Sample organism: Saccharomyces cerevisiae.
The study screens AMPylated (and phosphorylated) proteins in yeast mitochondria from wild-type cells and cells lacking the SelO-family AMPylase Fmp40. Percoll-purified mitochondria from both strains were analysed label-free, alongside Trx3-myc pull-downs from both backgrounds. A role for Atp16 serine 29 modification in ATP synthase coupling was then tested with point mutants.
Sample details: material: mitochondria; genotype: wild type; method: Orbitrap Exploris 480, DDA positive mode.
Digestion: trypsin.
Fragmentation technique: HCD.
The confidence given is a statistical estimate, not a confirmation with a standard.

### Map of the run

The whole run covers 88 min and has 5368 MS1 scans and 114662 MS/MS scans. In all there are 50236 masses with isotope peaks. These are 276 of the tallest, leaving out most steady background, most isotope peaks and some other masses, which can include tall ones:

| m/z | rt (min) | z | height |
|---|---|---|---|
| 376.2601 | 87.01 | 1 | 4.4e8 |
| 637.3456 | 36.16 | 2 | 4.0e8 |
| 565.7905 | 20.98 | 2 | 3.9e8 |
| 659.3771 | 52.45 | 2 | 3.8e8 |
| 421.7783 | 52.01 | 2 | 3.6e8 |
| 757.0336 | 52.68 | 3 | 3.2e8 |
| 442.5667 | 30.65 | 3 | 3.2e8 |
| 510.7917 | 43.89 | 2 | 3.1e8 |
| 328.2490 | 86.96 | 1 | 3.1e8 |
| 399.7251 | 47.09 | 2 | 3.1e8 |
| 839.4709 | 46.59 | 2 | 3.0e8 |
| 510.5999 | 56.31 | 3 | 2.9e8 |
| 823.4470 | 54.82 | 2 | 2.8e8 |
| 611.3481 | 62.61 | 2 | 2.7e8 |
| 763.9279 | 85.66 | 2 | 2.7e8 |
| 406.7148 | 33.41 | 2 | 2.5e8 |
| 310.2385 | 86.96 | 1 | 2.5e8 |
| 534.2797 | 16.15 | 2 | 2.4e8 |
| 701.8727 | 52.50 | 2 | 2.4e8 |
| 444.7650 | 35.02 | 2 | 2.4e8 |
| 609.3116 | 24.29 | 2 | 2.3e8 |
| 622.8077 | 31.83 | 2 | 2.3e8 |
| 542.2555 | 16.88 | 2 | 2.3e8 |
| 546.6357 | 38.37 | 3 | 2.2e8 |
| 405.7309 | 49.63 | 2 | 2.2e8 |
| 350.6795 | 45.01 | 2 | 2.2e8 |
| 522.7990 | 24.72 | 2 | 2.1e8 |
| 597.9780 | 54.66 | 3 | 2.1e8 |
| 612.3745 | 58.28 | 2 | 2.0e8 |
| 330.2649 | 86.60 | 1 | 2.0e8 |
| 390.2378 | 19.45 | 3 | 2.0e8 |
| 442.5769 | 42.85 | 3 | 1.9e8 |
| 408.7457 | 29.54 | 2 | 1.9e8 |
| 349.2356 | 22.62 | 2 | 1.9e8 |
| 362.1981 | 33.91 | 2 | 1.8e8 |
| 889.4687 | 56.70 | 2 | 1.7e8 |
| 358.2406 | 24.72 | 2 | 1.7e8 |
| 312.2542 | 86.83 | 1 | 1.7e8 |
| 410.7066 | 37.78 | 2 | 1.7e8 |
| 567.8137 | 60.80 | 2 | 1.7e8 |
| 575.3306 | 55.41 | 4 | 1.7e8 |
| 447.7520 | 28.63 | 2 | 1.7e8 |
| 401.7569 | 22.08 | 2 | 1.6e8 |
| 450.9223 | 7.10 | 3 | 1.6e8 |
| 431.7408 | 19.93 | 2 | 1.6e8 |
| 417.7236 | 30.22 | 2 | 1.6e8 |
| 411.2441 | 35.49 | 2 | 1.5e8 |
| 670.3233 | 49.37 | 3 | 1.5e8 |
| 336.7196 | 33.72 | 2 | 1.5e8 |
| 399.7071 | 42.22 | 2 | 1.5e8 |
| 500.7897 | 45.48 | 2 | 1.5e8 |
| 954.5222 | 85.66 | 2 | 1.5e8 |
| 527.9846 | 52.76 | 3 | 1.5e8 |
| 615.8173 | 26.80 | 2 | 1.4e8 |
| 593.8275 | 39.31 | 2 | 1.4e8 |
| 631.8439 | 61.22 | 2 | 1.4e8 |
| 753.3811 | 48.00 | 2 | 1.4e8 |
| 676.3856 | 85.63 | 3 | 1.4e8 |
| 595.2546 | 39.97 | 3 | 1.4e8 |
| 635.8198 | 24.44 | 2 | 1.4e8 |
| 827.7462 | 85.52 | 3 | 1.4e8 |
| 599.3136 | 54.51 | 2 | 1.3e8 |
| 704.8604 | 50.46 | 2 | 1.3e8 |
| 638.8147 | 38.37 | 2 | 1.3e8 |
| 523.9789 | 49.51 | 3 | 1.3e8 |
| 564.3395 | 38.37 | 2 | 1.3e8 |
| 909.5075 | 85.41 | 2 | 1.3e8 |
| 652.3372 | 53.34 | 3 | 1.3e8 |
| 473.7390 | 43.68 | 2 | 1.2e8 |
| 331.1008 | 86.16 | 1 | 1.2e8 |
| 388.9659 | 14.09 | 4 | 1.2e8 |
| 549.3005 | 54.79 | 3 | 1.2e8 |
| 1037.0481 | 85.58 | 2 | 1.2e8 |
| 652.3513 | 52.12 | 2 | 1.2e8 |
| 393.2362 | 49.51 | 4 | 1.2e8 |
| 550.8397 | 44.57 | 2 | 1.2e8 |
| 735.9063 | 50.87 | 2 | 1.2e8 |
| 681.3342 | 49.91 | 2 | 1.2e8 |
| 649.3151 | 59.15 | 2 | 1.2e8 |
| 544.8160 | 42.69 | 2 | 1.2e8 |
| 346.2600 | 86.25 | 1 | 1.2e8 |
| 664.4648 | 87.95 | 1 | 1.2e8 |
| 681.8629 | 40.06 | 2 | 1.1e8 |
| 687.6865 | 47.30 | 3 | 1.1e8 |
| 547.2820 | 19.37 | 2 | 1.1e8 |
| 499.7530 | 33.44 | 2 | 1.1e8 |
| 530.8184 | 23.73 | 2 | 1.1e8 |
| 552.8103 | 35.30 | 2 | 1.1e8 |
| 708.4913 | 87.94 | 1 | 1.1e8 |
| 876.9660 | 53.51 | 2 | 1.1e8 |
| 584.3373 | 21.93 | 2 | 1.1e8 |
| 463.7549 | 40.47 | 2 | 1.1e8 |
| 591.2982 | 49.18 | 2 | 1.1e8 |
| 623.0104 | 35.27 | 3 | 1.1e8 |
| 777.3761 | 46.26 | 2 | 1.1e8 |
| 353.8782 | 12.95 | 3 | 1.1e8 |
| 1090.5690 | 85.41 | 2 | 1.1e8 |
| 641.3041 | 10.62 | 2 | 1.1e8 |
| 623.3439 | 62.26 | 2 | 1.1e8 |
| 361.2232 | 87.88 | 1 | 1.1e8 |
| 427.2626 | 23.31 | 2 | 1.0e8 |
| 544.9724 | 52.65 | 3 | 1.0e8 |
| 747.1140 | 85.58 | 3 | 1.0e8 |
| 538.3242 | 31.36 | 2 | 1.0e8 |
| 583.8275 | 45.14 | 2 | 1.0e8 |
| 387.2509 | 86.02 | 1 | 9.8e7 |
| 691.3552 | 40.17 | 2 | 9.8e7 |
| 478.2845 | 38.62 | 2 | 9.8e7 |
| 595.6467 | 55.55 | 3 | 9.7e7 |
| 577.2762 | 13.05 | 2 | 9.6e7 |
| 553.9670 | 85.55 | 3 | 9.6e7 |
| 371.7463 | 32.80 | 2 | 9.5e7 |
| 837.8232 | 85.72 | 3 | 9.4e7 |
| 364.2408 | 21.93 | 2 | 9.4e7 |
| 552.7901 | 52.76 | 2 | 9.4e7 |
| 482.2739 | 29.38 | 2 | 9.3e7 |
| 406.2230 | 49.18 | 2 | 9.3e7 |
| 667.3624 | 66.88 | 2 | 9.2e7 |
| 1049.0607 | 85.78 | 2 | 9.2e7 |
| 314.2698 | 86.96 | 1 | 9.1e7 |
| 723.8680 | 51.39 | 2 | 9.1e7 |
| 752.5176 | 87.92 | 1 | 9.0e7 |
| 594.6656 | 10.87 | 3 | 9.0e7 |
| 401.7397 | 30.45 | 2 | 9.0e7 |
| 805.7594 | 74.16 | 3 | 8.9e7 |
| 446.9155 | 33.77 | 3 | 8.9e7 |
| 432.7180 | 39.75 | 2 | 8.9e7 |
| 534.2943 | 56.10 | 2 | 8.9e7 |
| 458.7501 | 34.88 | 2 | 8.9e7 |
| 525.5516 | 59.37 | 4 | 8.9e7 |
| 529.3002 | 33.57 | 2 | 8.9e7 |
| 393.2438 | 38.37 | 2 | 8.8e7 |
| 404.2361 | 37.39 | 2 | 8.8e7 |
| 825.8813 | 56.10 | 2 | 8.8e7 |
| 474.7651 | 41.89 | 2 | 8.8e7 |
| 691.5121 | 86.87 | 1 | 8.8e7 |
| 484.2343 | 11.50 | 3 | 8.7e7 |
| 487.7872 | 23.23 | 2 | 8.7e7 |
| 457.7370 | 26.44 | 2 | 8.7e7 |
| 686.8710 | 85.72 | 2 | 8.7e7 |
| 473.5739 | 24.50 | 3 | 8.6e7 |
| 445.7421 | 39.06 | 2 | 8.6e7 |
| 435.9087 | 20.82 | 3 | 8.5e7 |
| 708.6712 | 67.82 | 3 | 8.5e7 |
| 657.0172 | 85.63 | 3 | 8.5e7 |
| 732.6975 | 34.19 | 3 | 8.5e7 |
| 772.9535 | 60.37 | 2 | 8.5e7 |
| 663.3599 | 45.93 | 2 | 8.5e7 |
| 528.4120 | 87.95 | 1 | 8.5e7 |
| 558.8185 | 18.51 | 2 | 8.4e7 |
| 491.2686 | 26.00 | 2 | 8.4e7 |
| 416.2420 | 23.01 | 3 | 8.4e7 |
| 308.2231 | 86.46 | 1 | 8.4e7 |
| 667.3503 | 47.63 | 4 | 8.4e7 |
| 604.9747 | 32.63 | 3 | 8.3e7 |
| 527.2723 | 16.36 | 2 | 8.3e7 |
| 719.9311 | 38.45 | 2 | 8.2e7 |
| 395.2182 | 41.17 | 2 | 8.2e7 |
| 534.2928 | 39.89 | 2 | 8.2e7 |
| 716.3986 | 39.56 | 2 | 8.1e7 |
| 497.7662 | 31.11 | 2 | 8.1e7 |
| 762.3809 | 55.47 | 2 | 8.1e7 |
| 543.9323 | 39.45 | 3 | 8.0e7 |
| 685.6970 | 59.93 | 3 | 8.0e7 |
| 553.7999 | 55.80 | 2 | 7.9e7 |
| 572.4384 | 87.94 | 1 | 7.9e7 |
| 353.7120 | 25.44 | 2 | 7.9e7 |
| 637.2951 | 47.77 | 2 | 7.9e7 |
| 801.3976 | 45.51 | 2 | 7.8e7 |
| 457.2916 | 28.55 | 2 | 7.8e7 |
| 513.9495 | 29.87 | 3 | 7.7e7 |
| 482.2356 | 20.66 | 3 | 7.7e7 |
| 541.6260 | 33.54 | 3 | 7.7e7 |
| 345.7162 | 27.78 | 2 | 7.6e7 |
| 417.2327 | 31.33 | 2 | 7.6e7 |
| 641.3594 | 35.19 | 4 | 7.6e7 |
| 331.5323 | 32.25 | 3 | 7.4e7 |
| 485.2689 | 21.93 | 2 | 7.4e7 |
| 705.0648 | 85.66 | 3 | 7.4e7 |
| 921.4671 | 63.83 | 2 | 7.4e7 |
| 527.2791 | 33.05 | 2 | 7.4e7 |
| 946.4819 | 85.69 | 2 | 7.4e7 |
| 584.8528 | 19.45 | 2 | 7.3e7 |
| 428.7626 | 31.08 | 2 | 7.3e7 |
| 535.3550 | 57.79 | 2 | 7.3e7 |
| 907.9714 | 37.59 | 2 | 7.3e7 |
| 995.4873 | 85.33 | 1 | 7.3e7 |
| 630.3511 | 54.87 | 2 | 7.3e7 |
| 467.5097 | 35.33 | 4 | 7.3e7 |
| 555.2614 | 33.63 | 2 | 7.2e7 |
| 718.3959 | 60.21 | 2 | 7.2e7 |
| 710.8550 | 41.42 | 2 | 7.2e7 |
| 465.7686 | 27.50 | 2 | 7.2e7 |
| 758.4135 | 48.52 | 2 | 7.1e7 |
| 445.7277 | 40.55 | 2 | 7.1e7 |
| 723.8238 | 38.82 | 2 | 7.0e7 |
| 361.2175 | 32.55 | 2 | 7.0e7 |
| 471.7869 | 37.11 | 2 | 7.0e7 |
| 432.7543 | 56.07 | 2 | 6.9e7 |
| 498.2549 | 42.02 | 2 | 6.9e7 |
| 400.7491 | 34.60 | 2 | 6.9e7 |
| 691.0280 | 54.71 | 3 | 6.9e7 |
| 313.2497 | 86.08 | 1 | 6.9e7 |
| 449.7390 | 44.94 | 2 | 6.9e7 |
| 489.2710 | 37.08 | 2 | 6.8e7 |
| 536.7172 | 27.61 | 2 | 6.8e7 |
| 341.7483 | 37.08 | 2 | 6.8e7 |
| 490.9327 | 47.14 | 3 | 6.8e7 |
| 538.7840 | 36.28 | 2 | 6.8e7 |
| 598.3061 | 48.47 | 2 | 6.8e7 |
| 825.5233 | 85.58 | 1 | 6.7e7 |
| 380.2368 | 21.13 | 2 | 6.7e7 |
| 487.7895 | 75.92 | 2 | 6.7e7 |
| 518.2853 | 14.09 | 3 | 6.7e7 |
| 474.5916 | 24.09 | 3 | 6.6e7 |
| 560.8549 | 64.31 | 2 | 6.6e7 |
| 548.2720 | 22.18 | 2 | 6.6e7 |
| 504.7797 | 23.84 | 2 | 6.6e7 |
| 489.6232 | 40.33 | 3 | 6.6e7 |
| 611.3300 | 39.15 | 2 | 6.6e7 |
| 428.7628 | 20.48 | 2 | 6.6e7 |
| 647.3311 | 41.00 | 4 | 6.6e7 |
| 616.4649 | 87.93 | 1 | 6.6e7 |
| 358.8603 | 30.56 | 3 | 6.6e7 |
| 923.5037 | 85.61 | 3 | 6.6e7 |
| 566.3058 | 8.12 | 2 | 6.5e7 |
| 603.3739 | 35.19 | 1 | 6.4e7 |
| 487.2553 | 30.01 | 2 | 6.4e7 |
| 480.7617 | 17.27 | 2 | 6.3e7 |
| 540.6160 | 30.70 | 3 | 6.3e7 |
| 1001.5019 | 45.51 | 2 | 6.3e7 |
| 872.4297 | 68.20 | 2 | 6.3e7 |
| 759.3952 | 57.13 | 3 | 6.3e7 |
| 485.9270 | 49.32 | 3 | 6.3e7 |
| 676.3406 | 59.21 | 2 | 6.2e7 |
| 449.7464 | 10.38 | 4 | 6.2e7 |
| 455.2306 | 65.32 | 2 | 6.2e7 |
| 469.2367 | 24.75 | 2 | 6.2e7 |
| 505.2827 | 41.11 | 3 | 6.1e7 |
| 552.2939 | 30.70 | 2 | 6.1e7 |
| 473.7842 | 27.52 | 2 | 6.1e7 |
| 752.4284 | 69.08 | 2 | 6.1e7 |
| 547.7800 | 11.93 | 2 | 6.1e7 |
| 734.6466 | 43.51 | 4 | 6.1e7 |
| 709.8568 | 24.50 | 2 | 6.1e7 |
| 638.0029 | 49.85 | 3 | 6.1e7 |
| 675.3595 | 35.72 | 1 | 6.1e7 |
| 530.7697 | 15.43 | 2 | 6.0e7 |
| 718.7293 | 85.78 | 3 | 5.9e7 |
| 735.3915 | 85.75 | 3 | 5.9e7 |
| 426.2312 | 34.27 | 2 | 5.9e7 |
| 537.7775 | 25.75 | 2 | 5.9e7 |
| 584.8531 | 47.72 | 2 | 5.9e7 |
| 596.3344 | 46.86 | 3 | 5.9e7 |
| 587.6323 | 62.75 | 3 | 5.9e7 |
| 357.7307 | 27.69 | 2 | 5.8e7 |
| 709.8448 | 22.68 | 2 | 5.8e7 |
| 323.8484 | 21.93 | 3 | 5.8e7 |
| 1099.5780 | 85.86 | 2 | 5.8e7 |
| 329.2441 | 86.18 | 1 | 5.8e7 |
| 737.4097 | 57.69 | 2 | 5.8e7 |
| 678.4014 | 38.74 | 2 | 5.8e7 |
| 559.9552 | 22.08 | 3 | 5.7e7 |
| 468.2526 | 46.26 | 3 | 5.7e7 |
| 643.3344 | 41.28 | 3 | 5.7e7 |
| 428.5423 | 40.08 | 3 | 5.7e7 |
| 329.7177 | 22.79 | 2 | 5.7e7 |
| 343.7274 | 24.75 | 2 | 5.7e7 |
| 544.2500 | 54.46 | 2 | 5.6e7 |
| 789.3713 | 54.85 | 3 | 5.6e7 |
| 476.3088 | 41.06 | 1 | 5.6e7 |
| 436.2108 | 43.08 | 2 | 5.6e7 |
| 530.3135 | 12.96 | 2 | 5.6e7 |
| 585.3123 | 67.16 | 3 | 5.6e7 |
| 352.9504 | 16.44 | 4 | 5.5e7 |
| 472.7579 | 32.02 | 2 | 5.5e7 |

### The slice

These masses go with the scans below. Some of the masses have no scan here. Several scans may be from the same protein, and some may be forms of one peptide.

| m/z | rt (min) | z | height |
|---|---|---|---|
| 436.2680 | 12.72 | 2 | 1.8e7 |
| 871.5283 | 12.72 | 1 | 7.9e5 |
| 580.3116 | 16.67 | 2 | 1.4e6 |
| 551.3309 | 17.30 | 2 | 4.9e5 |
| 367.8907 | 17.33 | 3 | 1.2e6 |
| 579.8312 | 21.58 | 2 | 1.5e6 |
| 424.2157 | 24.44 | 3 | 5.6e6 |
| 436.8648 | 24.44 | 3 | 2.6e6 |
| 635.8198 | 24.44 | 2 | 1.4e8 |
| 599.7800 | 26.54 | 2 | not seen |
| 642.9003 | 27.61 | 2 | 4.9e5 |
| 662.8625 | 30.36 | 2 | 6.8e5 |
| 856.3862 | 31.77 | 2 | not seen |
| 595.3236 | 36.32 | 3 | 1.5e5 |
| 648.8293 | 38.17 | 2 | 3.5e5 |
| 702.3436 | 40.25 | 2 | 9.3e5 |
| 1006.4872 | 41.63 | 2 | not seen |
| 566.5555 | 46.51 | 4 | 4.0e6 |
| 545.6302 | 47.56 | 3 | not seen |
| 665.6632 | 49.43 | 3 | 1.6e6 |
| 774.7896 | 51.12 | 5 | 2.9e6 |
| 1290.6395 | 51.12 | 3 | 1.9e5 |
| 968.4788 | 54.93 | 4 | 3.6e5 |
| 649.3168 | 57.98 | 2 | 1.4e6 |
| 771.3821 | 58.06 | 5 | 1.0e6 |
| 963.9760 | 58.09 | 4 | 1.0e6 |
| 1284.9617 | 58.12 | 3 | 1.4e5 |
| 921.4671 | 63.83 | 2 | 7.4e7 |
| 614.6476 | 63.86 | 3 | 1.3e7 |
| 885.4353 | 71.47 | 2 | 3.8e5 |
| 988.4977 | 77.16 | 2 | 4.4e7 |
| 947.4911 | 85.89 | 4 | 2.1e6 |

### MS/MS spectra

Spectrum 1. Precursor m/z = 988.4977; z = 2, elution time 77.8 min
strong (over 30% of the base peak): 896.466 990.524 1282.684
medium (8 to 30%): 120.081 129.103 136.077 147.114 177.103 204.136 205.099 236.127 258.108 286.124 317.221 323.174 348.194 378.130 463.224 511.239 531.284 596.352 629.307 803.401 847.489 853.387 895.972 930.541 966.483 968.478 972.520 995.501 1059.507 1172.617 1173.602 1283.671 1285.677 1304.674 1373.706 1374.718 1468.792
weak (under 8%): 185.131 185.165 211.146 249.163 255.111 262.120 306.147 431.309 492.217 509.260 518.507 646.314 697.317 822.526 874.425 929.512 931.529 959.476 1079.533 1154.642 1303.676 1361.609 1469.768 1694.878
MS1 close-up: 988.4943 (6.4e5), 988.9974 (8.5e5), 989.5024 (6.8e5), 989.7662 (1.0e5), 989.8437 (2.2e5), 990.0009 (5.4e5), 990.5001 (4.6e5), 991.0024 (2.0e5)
Assigned peaks: no assignments
First choice: no reliable match

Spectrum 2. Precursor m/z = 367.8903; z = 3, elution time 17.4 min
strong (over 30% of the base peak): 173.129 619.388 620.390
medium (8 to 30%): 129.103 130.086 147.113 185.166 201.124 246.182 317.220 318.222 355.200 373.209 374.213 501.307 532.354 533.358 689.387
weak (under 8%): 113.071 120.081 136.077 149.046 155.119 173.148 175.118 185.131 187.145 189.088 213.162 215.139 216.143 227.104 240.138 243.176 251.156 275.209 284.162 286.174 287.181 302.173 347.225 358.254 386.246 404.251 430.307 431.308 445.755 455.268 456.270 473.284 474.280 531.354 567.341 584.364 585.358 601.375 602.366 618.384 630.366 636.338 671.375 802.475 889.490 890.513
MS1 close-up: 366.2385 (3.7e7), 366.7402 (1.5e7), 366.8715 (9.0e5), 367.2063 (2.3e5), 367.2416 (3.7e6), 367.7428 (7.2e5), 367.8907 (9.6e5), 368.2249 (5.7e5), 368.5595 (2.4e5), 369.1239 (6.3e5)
Assigned peaks: 147.11 y1 | 275.21 y2 | 404.25 y3 | 501.31 y4 | 251.16 y4²⁺ | 689.39 y6 | 802.48 y7 | 889.49 y8 | 213.16 b2 | 129.10 y1-H2O | 130.09 y1-NH3 | 386.25 y3-H2O | 671.38 y6-H2O | 185.17 a2
First choice: VLSLSTPEKK
Assignment confidence: secure

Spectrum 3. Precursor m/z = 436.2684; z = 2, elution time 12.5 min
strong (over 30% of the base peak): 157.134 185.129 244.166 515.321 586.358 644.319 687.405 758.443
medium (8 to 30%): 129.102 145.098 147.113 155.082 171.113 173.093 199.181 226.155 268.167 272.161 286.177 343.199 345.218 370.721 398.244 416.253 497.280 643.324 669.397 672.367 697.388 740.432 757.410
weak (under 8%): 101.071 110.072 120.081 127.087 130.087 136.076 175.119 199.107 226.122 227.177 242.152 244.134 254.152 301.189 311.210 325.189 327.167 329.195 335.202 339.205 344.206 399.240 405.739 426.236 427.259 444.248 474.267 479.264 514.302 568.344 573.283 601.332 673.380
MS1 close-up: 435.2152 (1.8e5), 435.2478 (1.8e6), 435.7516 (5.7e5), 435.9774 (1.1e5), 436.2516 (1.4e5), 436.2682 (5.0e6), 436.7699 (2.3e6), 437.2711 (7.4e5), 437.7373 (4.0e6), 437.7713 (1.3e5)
Assigned peaks: 147.11 y1 | 244.17 y2 | 345.22 y3 | 416.25 y4 | 515.32 y5 | 586.36 y6 | 687.41 y7 | 344.21 y7²⁺ | 758.44 y8 | 185.13 b2 | 286.18 b3 | 129.10 y1-H2O | 130.09 y1-NH3 | 226.16 y2-H2O | 398.24 y4-H2O | 568.34 y6-H2O | 669.40 y7-H2O | 335.20 y7-H2O²⁺ | 740.43 y8-H2O | 370.72 y8-H2O²⁺ | 268.17 b3-H2O | 339.21 b4-H2O | 157.13 a2 | 427.26 precursor-H2O²⁺ | 145.10 internal-AT-CO | 155.08 internal-AT-H2O | 171.11 internal-AV | 173.09 internal-AT | 199.11 internal-TP | 242.15 internal-AVA | 254.15 internal-TAV-H2O | 272.16 internal-TAV | 343.20 internal-ATAV
First choice: LATAVATPK
Assignment confidence: secure

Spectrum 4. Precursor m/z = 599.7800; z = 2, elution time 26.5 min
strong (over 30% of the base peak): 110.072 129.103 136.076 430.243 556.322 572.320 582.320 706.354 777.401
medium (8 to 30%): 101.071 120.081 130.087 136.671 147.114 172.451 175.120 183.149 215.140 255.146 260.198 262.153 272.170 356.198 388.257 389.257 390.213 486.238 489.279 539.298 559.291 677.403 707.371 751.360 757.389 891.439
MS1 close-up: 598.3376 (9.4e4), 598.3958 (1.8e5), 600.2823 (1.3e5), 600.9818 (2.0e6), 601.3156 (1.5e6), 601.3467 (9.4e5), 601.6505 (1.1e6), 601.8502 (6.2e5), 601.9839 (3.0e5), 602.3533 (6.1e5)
Assigned peaks: 175.12 y1 | 262.15 y2 | 430.24 y4 | 559.29 y5 | 706.35 y6 | 777.40 y7 | 891.44 y8 | 120.08 F immonium | 136.08 Y immonium
First choice: GSYNAFEPASR
Assignment confidence: secure

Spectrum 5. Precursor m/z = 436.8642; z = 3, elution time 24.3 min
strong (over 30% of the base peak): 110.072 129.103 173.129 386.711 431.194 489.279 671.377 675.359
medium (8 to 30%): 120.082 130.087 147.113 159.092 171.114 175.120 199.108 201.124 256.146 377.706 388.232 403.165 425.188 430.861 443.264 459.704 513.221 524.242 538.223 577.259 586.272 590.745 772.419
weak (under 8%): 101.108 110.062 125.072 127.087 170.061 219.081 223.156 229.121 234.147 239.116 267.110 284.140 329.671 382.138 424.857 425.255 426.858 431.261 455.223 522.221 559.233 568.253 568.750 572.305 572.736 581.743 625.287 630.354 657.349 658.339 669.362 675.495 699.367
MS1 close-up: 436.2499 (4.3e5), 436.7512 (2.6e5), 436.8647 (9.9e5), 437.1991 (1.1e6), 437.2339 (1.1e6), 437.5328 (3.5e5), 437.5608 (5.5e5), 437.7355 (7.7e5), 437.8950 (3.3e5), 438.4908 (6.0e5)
Assigned peaks: no assignments
First choice: no reliable match

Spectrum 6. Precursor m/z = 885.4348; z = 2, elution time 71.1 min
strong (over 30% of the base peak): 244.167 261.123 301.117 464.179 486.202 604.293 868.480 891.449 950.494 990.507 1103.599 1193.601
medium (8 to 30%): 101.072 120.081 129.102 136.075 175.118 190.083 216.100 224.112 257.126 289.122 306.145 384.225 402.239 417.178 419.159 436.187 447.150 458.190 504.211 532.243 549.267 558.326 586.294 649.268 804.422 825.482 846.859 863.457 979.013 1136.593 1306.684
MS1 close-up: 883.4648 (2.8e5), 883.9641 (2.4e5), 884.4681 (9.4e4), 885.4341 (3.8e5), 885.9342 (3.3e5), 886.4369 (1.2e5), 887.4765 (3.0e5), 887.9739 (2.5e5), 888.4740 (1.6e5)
Assigned peaks: 604.29 y6 | 804.42 y8 | 891.45 y9 | 990.51 y10 | 1103.60 y11 | 289.12 b2 | 417.18 b3 | 504.21 b4 | 129.10 y1-H2O | 586.29 y6-H2O | 486.20 b4-H2O | 649.27 b5-H2O | 261.12 a2 | 458.19 internal-PGSTD | 101.07 Q immonium | 120.08 F immonium | 136.08 Y immonium
First choice: (+26.02)-DFQSYIVSSLPGSTDK
Assignment confidence: probable

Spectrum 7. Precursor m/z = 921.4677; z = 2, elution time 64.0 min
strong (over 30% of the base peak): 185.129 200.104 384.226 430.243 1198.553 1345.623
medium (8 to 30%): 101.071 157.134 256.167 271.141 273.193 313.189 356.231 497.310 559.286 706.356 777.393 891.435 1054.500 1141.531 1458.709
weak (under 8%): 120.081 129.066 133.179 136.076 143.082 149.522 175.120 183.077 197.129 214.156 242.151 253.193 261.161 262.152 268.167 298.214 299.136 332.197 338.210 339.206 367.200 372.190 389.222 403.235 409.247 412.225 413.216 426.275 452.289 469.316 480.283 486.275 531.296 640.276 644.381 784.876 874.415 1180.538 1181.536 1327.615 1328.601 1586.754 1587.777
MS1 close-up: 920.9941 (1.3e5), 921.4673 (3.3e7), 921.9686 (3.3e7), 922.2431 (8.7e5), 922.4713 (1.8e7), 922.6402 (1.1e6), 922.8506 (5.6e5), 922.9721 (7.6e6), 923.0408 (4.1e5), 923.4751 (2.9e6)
Relative to scan 4, this peptide measures about 643.38 Da heavier. Recurring here: that scan's y1, y2, y4, y5, y6, y7 and y8.
Assigned peaks: 175.12 y1 | 262.15 y2 | 430.24 y4 | 559.29 y5 | 706.36 y6 | 777.39 y7 | 891.44 y8 | 1054.50 y9 | 1141.53 y10 | 1198.55 y11 | 1345.62 y12 | 1458.71 y13 | 1586.75 y14 | 185.13 b2 | 256.17 b3 | 384.23 b4 | 497.31 b5 | 644.38 b6 | 413.22 y4-NH3 | 874.42 y8-NH3 | 1180.54 y11-H2O | 1181.54 y11-NH3 | 1327.62 y12-H2O | 1328.60 y12-NH3 | 784.88 y14-H2O²⁺ | 367.20 b4-NH3 | 480.28 b5-NH3 | 157.13 a2 | 356.23 a4 | 469.32 a5 | 143.08 internal-AA | 200.10 internal-AQ | 214.16 internal-QI-CO | 242.15 internal-QI | 261.16 internal-IF | 271.14 internal-AAQ | 313.19 internal-AQI | 389.22 internal-QIF | 101.07 Q immonium | 120.08 F immonium | 136.08 Y immonium
First choice: LAAQIFGSYNAFEPASR
Assignment confidence: secure

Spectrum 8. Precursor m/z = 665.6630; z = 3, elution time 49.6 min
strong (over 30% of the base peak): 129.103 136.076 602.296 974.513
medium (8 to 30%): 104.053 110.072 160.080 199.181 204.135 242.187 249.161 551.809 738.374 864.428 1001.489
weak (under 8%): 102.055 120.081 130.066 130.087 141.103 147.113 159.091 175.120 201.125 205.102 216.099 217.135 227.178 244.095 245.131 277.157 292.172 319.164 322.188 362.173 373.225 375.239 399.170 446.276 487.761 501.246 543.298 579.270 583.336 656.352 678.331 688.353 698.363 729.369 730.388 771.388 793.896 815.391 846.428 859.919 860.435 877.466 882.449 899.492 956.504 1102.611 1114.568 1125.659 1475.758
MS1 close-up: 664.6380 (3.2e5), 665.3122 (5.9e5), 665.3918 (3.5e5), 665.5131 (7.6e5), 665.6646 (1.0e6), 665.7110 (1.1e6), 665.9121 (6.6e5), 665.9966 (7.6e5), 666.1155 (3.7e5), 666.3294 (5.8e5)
Assigned peaks: 175.12 y1 | 678.33 y6 | 864.43 y8 | 1001.49 y9 | 501.25 y9²⁺ | 1114.57 y10 | 1475.76 y13 | 738.37 y13²⁺ | 859.92 y15²⁺ | 277.16 b2 | 846.43 y8-H2O | 729.37 y13-H2O²⁺ | 793.90 y14-H2O²⁺ | 249.16 a2 | 362.17 internal-PTY | 102.06 E immonium | 104.05 M immonium | 110.07 H immonium | 136.08 Y immonium
First choice: YINEPTYLHSVVESGMR
Assignment confidence: probable

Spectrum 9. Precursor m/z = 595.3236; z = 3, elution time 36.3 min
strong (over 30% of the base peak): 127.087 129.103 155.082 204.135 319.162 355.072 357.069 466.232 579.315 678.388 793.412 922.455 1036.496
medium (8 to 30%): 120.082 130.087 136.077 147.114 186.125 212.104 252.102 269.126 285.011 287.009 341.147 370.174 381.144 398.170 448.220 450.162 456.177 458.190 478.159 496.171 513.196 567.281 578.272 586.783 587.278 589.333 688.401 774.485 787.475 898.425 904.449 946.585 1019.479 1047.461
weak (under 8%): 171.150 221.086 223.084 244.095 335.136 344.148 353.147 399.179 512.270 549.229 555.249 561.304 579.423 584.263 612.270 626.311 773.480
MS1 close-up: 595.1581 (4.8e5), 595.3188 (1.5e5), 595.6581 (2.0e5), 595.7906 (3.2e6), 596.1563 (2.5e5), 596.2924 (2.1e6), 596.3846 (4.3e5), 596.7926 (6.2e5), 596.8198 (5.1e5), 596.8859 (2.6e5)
Assigned peaks: 147.11 y1 | 589.33 y6 | 688.40 y7 | 787.48 y8 | 399.18 b3 | 512.27 b4 | 626.31 b5 | 898.43 b8 | 129.10 y1-H2O | 130.09 y1-NH3 | 120.08 F immonium
First choice: NHFLNSNAVVVGTGNIK
Assignment confidence: probable

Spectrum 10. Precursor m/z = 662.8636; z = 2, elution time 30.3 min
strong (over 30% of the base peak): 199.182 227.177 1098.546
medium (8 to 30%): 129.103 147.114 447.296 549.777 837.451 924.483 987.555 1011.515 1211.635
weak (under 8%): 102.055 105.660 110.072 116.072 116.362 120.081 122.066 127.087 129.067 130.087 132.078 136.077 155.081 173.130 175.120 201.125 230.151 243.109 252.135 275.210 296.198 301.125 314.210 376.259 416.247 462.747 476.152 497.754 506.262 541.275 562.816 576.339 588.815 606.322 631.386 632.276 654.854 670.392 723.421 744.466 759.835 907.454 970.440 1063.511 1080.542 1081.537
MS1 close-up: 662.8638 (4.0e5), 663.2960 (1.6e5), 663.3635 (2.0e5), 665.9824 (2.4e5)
Assigned peaks: 147.11 y1 | 275.21 y2 | 376.26 y3 | 447.30 y4 | 576.34 y5 | 837.45 y7 | 924.48 y8 | 462.75 y8²⁺ | 1011.52 y9 | 506.26 y9²⁺ | 1098.55 y10 | 549.78 y10²⁺ | 1211.64 y11 | 606.32 y11²⁺ | 227.18 b2 | 314.21 b3 | 129.10 y1-H2O | 130.09 y1-NH3 | 907.45 y8-NH3 | 497.75 y9-NH3²⁺ | 1080.54 y10-H2O | 296.20 b3-H2O | 199.18 a2 | 173.13 internal-LS-CO | 201.13 internal-LS | 230.15 internal-TK | 102.06 E immonium | 120.08 F immonium | 1081.54 y10-H2O 13C
First choice: LLSSSNFEATKK
Assignment confidence: secure

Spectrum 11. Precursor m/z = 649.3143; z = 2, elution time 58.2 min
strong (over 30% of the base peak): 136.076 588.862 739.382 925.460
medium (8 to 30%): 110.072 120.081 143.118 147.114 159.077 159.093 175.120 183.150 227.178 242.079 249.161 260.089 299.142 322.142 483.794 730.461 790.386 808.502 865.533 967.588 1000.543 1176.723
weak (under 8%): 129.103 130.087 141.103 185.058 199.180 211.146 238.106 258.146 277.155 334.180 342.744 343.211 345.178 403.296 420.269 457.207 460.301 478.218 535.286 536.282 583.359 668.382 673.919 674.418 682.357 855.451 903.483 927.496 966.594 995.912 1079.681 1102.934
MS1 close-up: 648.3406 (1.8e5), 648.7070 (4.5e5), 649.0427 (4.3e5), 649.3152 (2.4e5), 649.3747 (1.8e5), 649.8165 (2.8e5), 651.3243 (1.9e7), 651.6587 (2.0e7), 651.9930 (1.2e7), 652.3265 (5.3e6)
Assigned peaks: 175.12 y1 | 535.29 y5 | 682.36 y6 | 739.38 y7 | 925.46 y8 | 260.09 b3 | 185.06 b2-H2O | 242.08 b3-H2O | 258.15 internal-SGL | 120.08 F immonium | 159.09 W immonium
First choice: DSGLWGFSTATR
Assignment confidence: secure
Probable second peptide in the scan: TGYYLGIPLTGPKPLPTR/3 at m/z 648.71, with 159.08 b2 | 322.14 b3 | 583.36 y5 | 865.53 y8 | 1176.72 y11

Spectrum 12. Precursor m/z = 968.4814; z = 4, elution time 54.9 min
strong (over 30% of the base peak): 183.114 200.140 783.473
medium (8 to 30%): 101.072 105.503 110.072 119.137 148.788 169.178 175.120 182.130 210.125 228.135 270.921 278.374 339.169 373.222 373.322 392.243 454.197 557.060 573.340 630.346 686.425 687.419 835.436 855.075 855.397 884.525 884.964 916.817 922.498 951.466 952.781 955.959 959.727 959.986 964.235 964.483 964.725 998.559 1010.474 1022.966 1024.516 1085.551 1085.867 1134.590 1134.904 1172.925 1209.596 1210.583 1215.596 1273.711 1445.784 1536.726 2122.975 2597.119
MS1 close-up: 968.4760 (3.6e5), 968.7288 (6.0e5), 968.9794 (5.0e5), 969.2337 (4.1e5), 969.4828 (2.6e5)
Assigned peaks: 175.12 y1 | 373.22 y3 | 573.34 y5 | 686.43 y6 | 783.47 y7 | 392.24 y7²⁺ | 884.53 y8 | 998.56 y9 | 1273.71 y11 | 1445.78 y13 | 835.44 y15²⁺ | 922.50 y24³⁺ | 228.14 b2 | 210.13 b2-H2O | 339.17 b3-NH3 | 454.20 b4-NH3 | 101.07 a1 | 200.14 a2 | 964.24 precursor-NH3⁴⁺ | 110.07 H immonium | 964.48 precursor-NH3⁴⁺ 13C | 964.73 precursor-NH3⁴⁺ 13C2
First choice: QVQDFEEN(+0.98)DHPNRVLEHLHSTAFQNTPLSLPTR
Assignment confidence: outside chance
Lower-ranked matches: QVQDFEENDHPN(+0.98)RVLEHLHSTAFQNTPLSLPTR - outside chance; QVQDFEENDHPNRVLEHLHSTAFQNTPLSLPTR as its M+1 isotope - outside chance

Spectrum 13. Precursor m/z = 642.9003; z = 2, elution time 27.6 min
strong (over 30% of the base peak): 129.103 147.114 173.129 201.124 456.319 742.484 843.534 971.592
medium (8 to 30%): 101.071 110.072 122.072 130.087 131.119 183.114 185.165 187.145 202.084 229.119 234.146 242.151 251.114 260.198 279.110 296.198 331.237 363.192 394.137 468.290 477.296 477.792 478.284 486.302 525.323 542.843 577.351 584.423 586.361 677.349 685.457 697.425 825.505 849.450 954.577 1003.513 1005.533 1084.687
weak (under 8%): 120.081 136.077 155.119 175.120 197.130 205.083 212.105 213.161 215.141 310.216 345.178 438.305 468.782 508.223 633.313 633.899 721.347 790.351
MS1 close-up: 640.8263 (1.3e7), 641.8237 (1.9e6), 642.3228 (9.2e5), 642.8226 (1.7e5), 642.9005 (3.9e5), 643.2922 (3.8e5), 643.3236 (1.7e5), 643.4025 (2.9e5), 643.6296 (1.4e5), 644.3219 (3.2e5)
Assigned peaks: 147.11 y1 | 260.20 y2 | 456.32 y4 | 584.42 y5 | 685.46 y6 | 742.48 y7 | 843.53 y8 | 971.59 y9 | 486.30 y9²⁺ | 1084.69 y10 | 542.84 y10²⁺ | 586.36 y11²⁺ | 201.12 b2 | 129.10 y1-H2O | 130.09 y1-NH3 | 954.58 y9-NH3 | 477.30 y9-H2O²⁺ | 477.79 y9-NH3²⁺ | 577.35 y11-H2O²⁺ | 183.11 b2-H2O | 296.20 b3-H2O | 173.13 a2 | 633.90 precursor-H2O²⁺ | 185.17 internal-VL-CO | 197.13 internal-PV | 213.16 internal-VL | 242.15 internal-LQ | 310.22 internal-PVL | 101.07 Q immonium
First choice: LSLQTGTKPVLK
Assignment confidence: secure

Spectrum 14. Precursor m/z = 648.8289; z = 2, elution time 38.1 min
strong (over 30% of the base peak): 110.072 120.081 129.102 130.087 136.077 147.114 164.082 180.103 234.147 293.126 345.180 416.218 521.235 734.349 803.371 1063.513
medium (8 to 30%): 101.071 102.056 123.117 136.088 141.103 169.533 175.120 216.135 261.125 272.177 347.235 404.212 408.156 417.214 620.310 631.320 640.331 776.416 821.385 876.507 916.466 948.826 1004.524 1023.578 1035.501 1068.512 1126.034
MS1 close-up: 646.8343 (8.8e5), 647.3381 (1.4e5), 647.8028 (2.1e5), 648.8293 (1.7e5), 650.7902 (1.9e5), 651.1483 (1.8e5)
Assigned peaks: 147.11 y1 | 234.15 y2 | 776.42 y7 | 1004.52 y9 | 164.08 b1 | 293.13 b2 | 408.16 b3 | 521.24 b4 | 620.31 b5 | 734.35 b6 | 821.39 b7 | 1063.51 b9 | 129.10 y1-H2O | 130.09 y1-NH3 | 216.14 y2-H2O | 345.18 y3-H2O | 803.37 b7-H2O | 916.47 b8-H2O | 136.09 a1 | 102.06 E immonium | 110.07 H immonium
First choice: (+26.02)-HEDLVNSIESK
Assignment confidence: probable

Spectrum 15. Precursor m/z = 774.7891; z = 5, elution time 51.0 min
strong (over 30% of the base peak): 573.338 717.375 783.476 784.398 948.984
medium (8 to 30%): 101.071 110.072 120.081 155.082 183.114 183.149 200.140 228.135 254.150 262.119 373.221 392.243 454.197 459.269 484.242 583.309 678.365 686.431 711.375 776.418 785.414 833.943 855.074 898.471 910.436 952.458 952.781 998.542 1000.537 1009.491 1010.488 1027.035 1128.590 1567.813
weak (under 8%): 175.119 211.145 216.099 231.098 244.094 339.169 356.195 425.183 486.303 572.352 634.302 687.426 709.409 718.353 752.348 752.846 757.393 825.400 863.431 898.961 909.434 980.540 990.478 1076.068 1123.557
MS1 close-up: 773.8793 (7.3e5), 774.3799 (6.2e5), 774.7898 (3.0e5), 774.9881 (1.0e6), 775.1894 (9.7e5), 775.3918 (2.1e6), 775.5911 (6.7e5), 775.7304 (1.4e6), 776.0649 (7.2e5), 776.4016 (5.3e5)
Assigned peaks: 175.12 y1 | 373.22 y3 | 486.30 y4 | 573.34 y5 | 686.43 y6 | 783.48 y7 | 392.24 y7²⁺ | 228.14 b2 | 356.20 b3 | 339.17 b3-NH3 | 454.20 b4-NH3 | 101.07 a1 | 200.14 a2 | 110.07 H immonium | 120.08 F immonium
First choice: QVQDFEENDHPNRVLEHLHSTAFQNTPLSLPTR
Assignment confidence: probable

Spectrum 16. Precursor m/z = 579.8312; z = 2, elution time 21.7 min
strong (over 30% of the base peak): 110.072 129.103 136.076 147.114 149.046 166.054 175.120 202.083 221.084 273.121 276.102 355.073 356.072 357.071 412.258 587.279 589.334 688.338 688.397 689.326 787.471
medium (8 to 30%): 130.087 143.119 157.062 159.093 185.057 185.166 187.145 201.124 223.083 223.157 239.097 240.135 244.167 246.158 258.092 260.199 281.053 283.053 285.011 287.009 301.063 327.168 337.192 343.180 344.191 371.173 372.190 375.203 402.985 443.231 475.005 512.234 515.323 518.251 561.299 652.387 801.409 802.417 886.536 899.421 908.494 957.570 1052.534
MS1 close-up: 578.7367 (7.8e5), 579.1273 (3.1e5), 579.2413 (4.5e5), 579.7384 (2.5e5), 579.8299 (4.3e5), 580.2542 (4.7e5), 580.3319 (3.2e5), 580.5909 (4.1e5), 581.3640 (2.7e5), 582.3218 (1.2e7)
Against scan 9, this peptide measures about 625.30 Da lighter. Shared peaks include that scan's y1, y6, y7 and y8. Shifted by that mass: scan 9's b8 to 273.12 (b3 here).
Assigned peaks: 147.11 y1 | 260.20 y2 | 589.33 y6 | 688.40 y7 | 787.47 y8 | 886.54 y9 | 957.57 y10 | 202.08 b2 | 273.12 b3 | 372.19 b4 | 129.10 y1-H2O | 130.09 y1-NH3 | 185.06 b2-NH3
First choice: SNAVVVGTGNIK
Assignment confidence: secure

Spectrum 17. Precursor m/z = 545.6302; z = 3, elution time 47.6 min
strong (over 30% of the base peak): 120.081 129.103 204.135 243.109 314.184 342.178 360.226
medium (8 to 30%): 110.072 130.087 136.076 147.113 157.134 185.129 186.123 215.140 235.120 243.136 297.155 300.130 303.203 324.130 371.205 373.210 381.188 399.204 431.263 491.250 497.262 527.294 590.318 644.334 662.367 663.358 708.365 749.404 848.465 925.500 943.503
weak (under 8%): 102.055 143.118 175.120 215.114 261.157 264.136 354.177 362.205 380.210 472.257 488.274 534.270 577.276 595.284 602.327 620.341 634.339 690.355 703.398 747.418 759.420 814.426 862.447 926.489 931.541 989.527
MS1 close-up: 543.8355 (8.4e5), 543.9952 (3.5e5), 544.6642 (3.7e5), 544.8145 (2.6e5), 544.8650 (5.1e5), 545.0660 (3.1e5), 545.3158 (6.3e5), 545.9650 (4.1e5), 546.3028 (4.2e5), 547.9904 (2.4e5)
Assigned peaks: 147.11 y1 | 373.21 y3 | 644.33 y6 | 814.43 y8 | 749.40 y15²⁺ | 595.28 b6 | 708.37 b7 | 129.10 y1-H2O | 130.09 y1-NH3 | 399.20 y8-NH3²⁺ | 577.28 b6-H2O | 690.36 b7-H2O | 102.06 E immonium | 110.07 H immonium
First choice: HEAVASILAVGVDPEK
Assignment confidence: probable

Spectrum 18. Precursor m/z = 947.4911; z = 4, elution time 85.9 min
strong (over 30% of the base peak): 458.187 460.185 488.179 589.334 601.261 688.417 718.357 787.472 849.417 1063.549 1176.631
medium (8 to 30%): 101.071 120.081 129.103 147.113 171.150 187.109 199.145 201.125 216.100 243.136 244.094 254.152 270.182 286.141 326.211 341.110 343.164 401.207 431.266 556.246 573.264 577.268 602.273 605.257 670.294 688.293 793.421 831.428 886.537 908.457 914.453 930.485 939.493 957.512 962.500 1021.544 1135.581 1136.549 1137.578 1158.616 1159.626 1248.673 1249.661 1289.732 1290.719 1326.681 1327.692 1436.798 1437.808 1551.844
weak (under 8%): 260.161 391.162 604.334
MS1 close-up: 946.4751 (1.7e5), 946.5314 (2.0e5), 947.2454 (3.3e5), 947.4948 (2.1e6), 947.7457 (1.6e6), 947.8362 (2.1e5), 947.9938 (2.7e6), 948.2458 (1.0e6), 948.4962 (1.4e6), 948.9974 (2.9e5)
Assigned peaks: 147.11 y1 | 431.27 y4 | 589.33 y6 | 688.42 y7 | 787.47 y8 | 886.54 y9 | 1159.63 y12 | 401.21 b4 | 957.51 b9 | 129.10 y1-H2O | 254.15 b3-H2O | 939.49 b9-H2O | 1436.80 b14-H2O | 120.08 F immonium | 1437.81 b14-H2O 13C
First choice: GTLESLENLVVADLESFANNHFLNSN(+0.98)AVVVGTGNIK
Assignment confidence: outside chance
Lower-ranked matches: GTLESLENLVVADLESFANN(+0.98)HFLNSNAVVVGTGNIK - outside chance; GTLESLENLVVADLESFAN(+0.98)NHFLNSNAVVVGTGNIK - outside chance; GTLESLENLVVADLESFANNHFLN(+0.98)SNAVVVGTGNIK - outside chance

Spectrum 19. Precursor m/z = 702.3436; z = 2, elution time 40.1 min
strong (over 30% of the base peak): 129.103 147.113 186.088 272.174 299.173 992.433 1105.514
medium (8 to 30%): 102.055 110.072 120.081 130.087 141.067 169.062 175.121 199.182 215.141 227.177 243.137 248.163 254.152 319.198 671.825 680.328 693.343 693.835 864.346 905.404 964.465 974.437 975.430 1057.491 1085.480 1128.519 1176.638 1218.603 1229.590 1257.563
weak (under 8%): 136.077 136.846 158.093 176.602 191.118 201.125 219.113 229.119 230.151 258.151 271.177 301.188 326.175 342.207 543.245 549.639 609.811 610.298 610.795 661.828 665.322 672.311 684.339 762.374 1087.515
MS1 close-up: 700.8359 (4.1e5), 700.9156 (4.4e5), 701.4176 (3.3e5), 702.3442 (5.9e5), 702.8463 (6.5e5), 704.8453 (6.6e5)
Assigned peaks: 147.11 y1 | 248.16 y2 | 319.20 y3 | 905.40 y8 | 992.43 y9 | 1105.51 y10 | 1218.60 y11 | 609.81 y11²⁺ | 186.09 b2 | 299.17 b3 | 1085.48 b10 | 1257.56 b12 | 129.10 y1-H2O | 130.09 y1-NH3 | 230.15 y2-H2O | 301.19 y3-H2O | 974.44 y9-H2O | 1087.52 y10-H2O | 169.06 b2-NH3 | 158.09 a2 | 271.18 a3 | 1057.49 a10 | 1229.59 a12 | 693.34 precursor-H2O²⁺ | 693.84 precursor-NH3²⁺ | 199.18 internal-LL-CO | 201.13 internal-LS | 227.18 internal-LL | 120.08 F immonium
First choice: ANLLSSSNFEATK, carrying a sodium ion in place of a proton (+21.982 Da) at an undetermined site
Assignment confidence: probable

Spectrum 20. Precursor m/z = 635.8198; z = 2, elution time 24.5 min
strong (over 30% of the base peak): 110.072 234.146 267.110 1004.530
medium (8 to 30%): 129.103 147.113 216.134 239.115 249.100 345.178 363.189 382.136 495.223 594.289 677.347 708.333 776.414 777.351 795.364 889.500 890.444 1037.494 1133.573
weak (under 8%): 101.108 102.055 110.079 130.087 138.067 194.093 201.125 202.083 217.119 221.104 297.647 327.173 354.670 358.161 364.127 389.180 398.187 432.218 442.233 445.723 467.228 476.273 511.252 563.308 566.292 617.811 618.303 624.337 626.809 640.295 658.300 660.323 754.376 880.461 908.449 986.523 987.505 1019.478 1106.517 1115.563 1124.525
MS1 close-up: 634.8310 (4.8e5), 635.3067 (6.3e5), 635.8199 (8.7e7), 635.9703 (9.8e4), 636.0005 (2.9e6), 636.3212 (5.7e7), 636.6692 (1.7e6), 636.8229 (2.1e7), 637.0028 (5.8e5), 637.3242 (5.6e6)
Compared with scan 14, the neutral mass is about 26.02 Da lighter. The peaks in common include that scan's y1, y2, y7 and y9. Moved by the same mass: that scan's b2 to 267.11, b3 to 382.14, b4 to 495.22, b5 to 594.29, b6 to 708.33.
Assigned peaks: 147.11 y1 | 234.15 y2 | 363.19 y3 | 476.27 y4 | 563.31 y5 | 677.35 y6 | 776.41 y7 | 889.50 y8 | 1004.53 y9 | 1133.57 y10 | 267.11 b2 | 382.14 b3 | 495.22 b4 | 594.29 b5 | 297.65 b5²⁺ | 708.33 b6 | 354.67 b6²⁺ | 795.36 b7 | 398.19 b7²⁺ | 908.45 b8 | 1037.49 b9 | 1124.53 b10 | 129.10 y1-H2O | 130.09 y1-NH3 | 216.13 y2-H2O | 217.12 y2-NH3 | 345.18 y3-H2O | 660.32 y6-NH3 | 986.52 y9-H2O | 987.51 y9-NH3 | 1115.56 y10-H2O | 249.10 b2-H2O | 364.13 b3-H2O | 777.35 b7-H2O | 389.18 b7-H2O²⁺ | 890.44 b8-H2O | 445.72 b8-H2O²⁺ | 1019.48 b9-H2O | 1106.52 b10-H2O | 239.12 a2 | 467.23 a4 | 566.29 a5 | 880.46 a8 | 626.81 precursor-H2O²⁺ | 201.13 internal-SI | 202.08 internal-NS | 358.16 internal-EDL | 442.23 internal-DLVN | 101.11 K immonium | 102.06 E immonium | 110.07 H immonium
First choice: HEDLVNSIESK
Assignment confidence: secure

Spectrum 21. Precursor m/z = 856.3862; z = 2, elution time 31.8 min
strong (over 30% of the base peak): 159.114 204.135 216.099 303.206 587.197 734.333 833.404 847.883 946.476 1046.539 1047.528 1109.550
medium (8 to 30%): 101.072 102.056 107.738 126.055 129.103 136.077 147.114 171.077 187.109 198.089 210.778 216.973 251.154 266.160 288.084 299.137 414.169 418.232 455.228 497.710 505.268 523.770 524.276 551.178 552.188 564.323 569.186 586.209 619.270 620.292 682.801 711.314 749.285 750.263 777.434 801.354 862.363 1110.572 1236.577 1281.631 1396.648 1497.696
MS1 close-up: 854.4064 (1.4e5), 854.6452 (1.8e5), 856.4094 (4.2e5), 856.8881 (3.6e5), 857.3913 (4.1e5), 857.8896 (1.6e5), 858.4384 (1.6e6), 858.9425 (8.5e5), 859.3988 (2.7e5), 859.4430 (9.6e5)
Assigned peaks: 147.11 y1 | 204.14 y2 | 303.21 y3 | 418.23 y4 | 505.27 y5 | 620.29 y6 | 734.33 y7 | 833.40 y8 | 1109.55 y10 | 216.10 b2 | 129.10 y1-H2O | 187.11 y2-NH3 | 198.09 b2-H2O | 299.14 b3-H2O | 414.17 b4-NH3 | 586.21 b6-NH3 | 862.36 b8-NH3 | 101.07 a1 | 847.88 precursor-NH3²⁺ | 136.08 Y immonium
First choice: QSTNGDYLVNDSDVGK
Assignment confidence: probable

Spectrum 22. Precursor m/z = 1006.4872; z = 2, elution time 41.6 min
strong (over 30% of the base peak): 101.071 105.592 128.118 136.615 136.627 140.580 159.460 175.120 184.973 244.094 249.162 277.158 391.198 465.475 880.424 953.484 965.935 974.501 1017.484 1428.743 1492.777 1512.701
Assigned peaks: 175.12 y1 | 880.42 y8 | 1017.48 y9 | 277.16 b2 | 391.20 b3 | 953.48 y9-CH4SO | 249.16 a2
First choice: YINEPTYLHSVVESGM(+15.99)R as its M+1 isotope
Assignment confidence: favoured

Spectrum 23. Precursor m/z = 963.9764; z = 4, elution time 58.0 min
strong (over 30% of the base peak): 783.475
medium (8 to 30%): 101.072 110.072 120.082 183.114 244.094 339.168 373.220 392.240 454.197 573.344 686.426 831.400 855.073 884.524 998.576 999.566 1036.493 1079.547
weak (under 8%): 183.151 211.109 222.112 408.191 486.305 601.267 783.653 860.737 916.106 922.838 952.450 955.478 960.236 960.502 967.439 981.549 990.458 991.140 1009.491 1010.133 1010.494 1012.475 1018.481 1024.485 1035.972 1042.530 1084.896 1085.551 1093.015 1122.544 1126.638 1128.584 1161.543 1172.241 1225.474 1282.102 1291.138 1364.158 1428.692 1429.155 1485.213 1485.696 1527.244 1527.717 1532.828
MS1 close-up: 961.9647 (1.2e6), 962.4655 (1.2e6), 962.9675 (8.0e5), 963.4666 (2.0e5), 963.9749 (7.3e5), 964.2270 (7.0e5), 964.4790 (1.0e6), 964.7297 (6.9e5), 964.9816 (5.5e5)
Relative to scan 15, this peptide measures about 17.03 Da lighter. The peaks in common include scan 15's y3, y4, y5, y6, y7 and y7²⁺. Moved by the same mass: that scan's b2 to 211.11, b3 to 339.17.
Assigned peaks: 373.22 y3 | 486.31 y4 | 573.34 y5 | 686.43 y6 | 783.48 y7 | 392.24 y7²⁺ | 884.52 y8 | 998.58 y9 | 1126.64 y10 | 1532.83 y14 | 960.50 y17²⁺ | 1084.90 y28³⁺ | 1172.24 y30³⁺ | 211.11 b2 | 339.17 b3 | 454.20 b4 | 601.27 b5 | 1225.47 b10 | 967.44 b16²⁺ | 1035.97 b17²⁺ | 860.74 b22³⁺ | 952.45 b24³⁺ | 990.46 b25³⁺ | 981.55 y9-NH3 | 1282.10 b22-NH3²⁺ | 183.11 a2 | 244.09 internal-QD | 101.07 Q immonium | 110.07 H immonium | 120.08 F immonium
First choice: (-17.03)-QVQDFEENDHPNRVLEHLHSTAFQNTPLSLPTR
Assignment confidence: secure

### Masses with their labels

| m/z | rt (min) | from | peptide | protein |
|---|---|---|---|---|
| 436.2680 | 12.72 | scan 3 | LATAVATPK | COR1 |
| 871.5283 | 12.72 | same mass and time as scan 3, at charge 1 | LATAVATPK | COR1 |
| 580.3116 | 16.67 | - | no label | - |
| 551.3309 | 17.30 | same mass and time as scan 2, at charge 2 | VLSLSTPEKK | MSW1 |
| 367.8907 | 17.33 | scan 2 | VLSLSTPEKK | MSW1 |
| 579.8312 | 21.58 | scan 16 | SNAVVVGTGNIK | COR1 |
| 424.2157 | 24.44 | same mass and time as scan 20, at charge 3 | HEDLVNSIESK | COR1 |
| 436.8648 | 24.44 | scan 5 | no label | - |
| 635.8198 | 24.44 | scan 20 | HEDLVNSIESK | COR1 |
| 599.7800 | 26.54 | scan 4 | GSYNAFEPASR | COR1 |
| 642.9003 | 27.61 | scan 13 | LSLQTGTKPVLK | COR1 |
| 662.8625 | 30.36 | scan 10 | LLSSSNFEATKK | COR1 |
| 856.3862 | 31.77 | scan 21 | QSTNGDYLVNDSDVGK | MSW1 |
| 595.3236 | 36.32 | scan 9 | NHFLNSNAVVVGTGNIK | COR1 |
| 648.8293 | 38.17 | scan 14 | (+26.02)-HEDLVNSIESK | COR1 |
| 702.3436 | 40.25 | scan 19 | ANLLSSSNFEATK with a sodium ion in place of a proton (+21.982 Da) (unlocalised) | COR1 |
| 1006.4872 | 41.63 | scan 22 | YINEPTYLHSVVESGM(+15.99)R as its M+1 isotope (uncertain) | MSW1, if the peptide is right |
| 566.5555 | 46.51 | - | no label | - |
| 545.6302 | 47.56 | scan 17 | HEAVASILAVGVDPEK | MSW1 |
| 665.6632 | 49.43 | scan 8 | YINEPTYLHSVVESGMR | MSW1 |
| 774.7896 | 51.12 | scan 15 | QVQDFEENDHPNRVLEHLHSTAFQNTPLSLPTR | COR1 |
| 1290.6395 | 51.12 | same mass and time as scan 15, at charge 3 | QVQDFEENDHPNRVLEHLHSTAFQNTPLSLPTR | COR1 |
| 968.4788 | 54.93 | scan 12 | QVQDFEEN(+0.98)DHPNRVLEHLHSTAFQNTPLSLPTR (uncertain) | COR1 |
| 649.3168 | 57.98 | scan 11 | DSGLWGFSTATR | COR1 |
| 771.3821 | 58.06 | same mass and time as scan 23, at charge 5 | (-17.03)-QVQDFEENDHPNRVLEHLHSTAFQNTPLSLPTR | COR1 |
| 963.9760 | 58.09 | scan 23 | (-17.03)-QVQDFEENDHPNRVLEHLHSTAFQNTPLSLPTR | COR1 |
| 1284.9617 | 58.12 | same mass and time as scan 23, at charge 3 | (-17.03)-QVQDFEENDHPNRVLEHLHSTAFQNTPLSLPTR | COR1 |
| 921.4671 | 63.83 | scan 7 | LAAQIFGSYNAFEPASR | COR1 |
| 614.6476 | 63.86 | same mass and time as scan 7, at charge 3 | LAAQIFGSYNAFEPASR | COR1 |
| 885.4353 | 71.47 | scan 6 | (+26.02)-DFQSYIVSSLPGSTDK | COR1 |
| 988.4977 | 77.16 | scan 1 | no label | - |
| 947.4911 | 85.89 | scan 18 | GTLESLENLVVADLESFANNHFLNSN(+0.98)AVVVGTGNIK (only a guess) | COR1, if the peptide is right |

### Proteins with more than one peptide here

- Scans 2, 8, 17 and 21: 4 peptides of Tryptophan--tRNA ligase, mitochondrial (MSW1, P04803). These scans cover residues 97-112, 154-169, 235-244 and 344-360 of its 379 residues. Scan 22 may belong here too.
- Scans 3, 4, 6, 7, 9, 10, 11, 12, 13, 14, 15, 16, 19, 20 and 23: 12 peptides of Cytochrome b-c1 complex subunit 1, mitochondrial (COR1, P07256). These scans cover residues 18-26, 100-115, 129-142, 147-179, 199-226, 228-239, 280-296 and 324-335 of its 457 residues. Scan 18 may belong here too.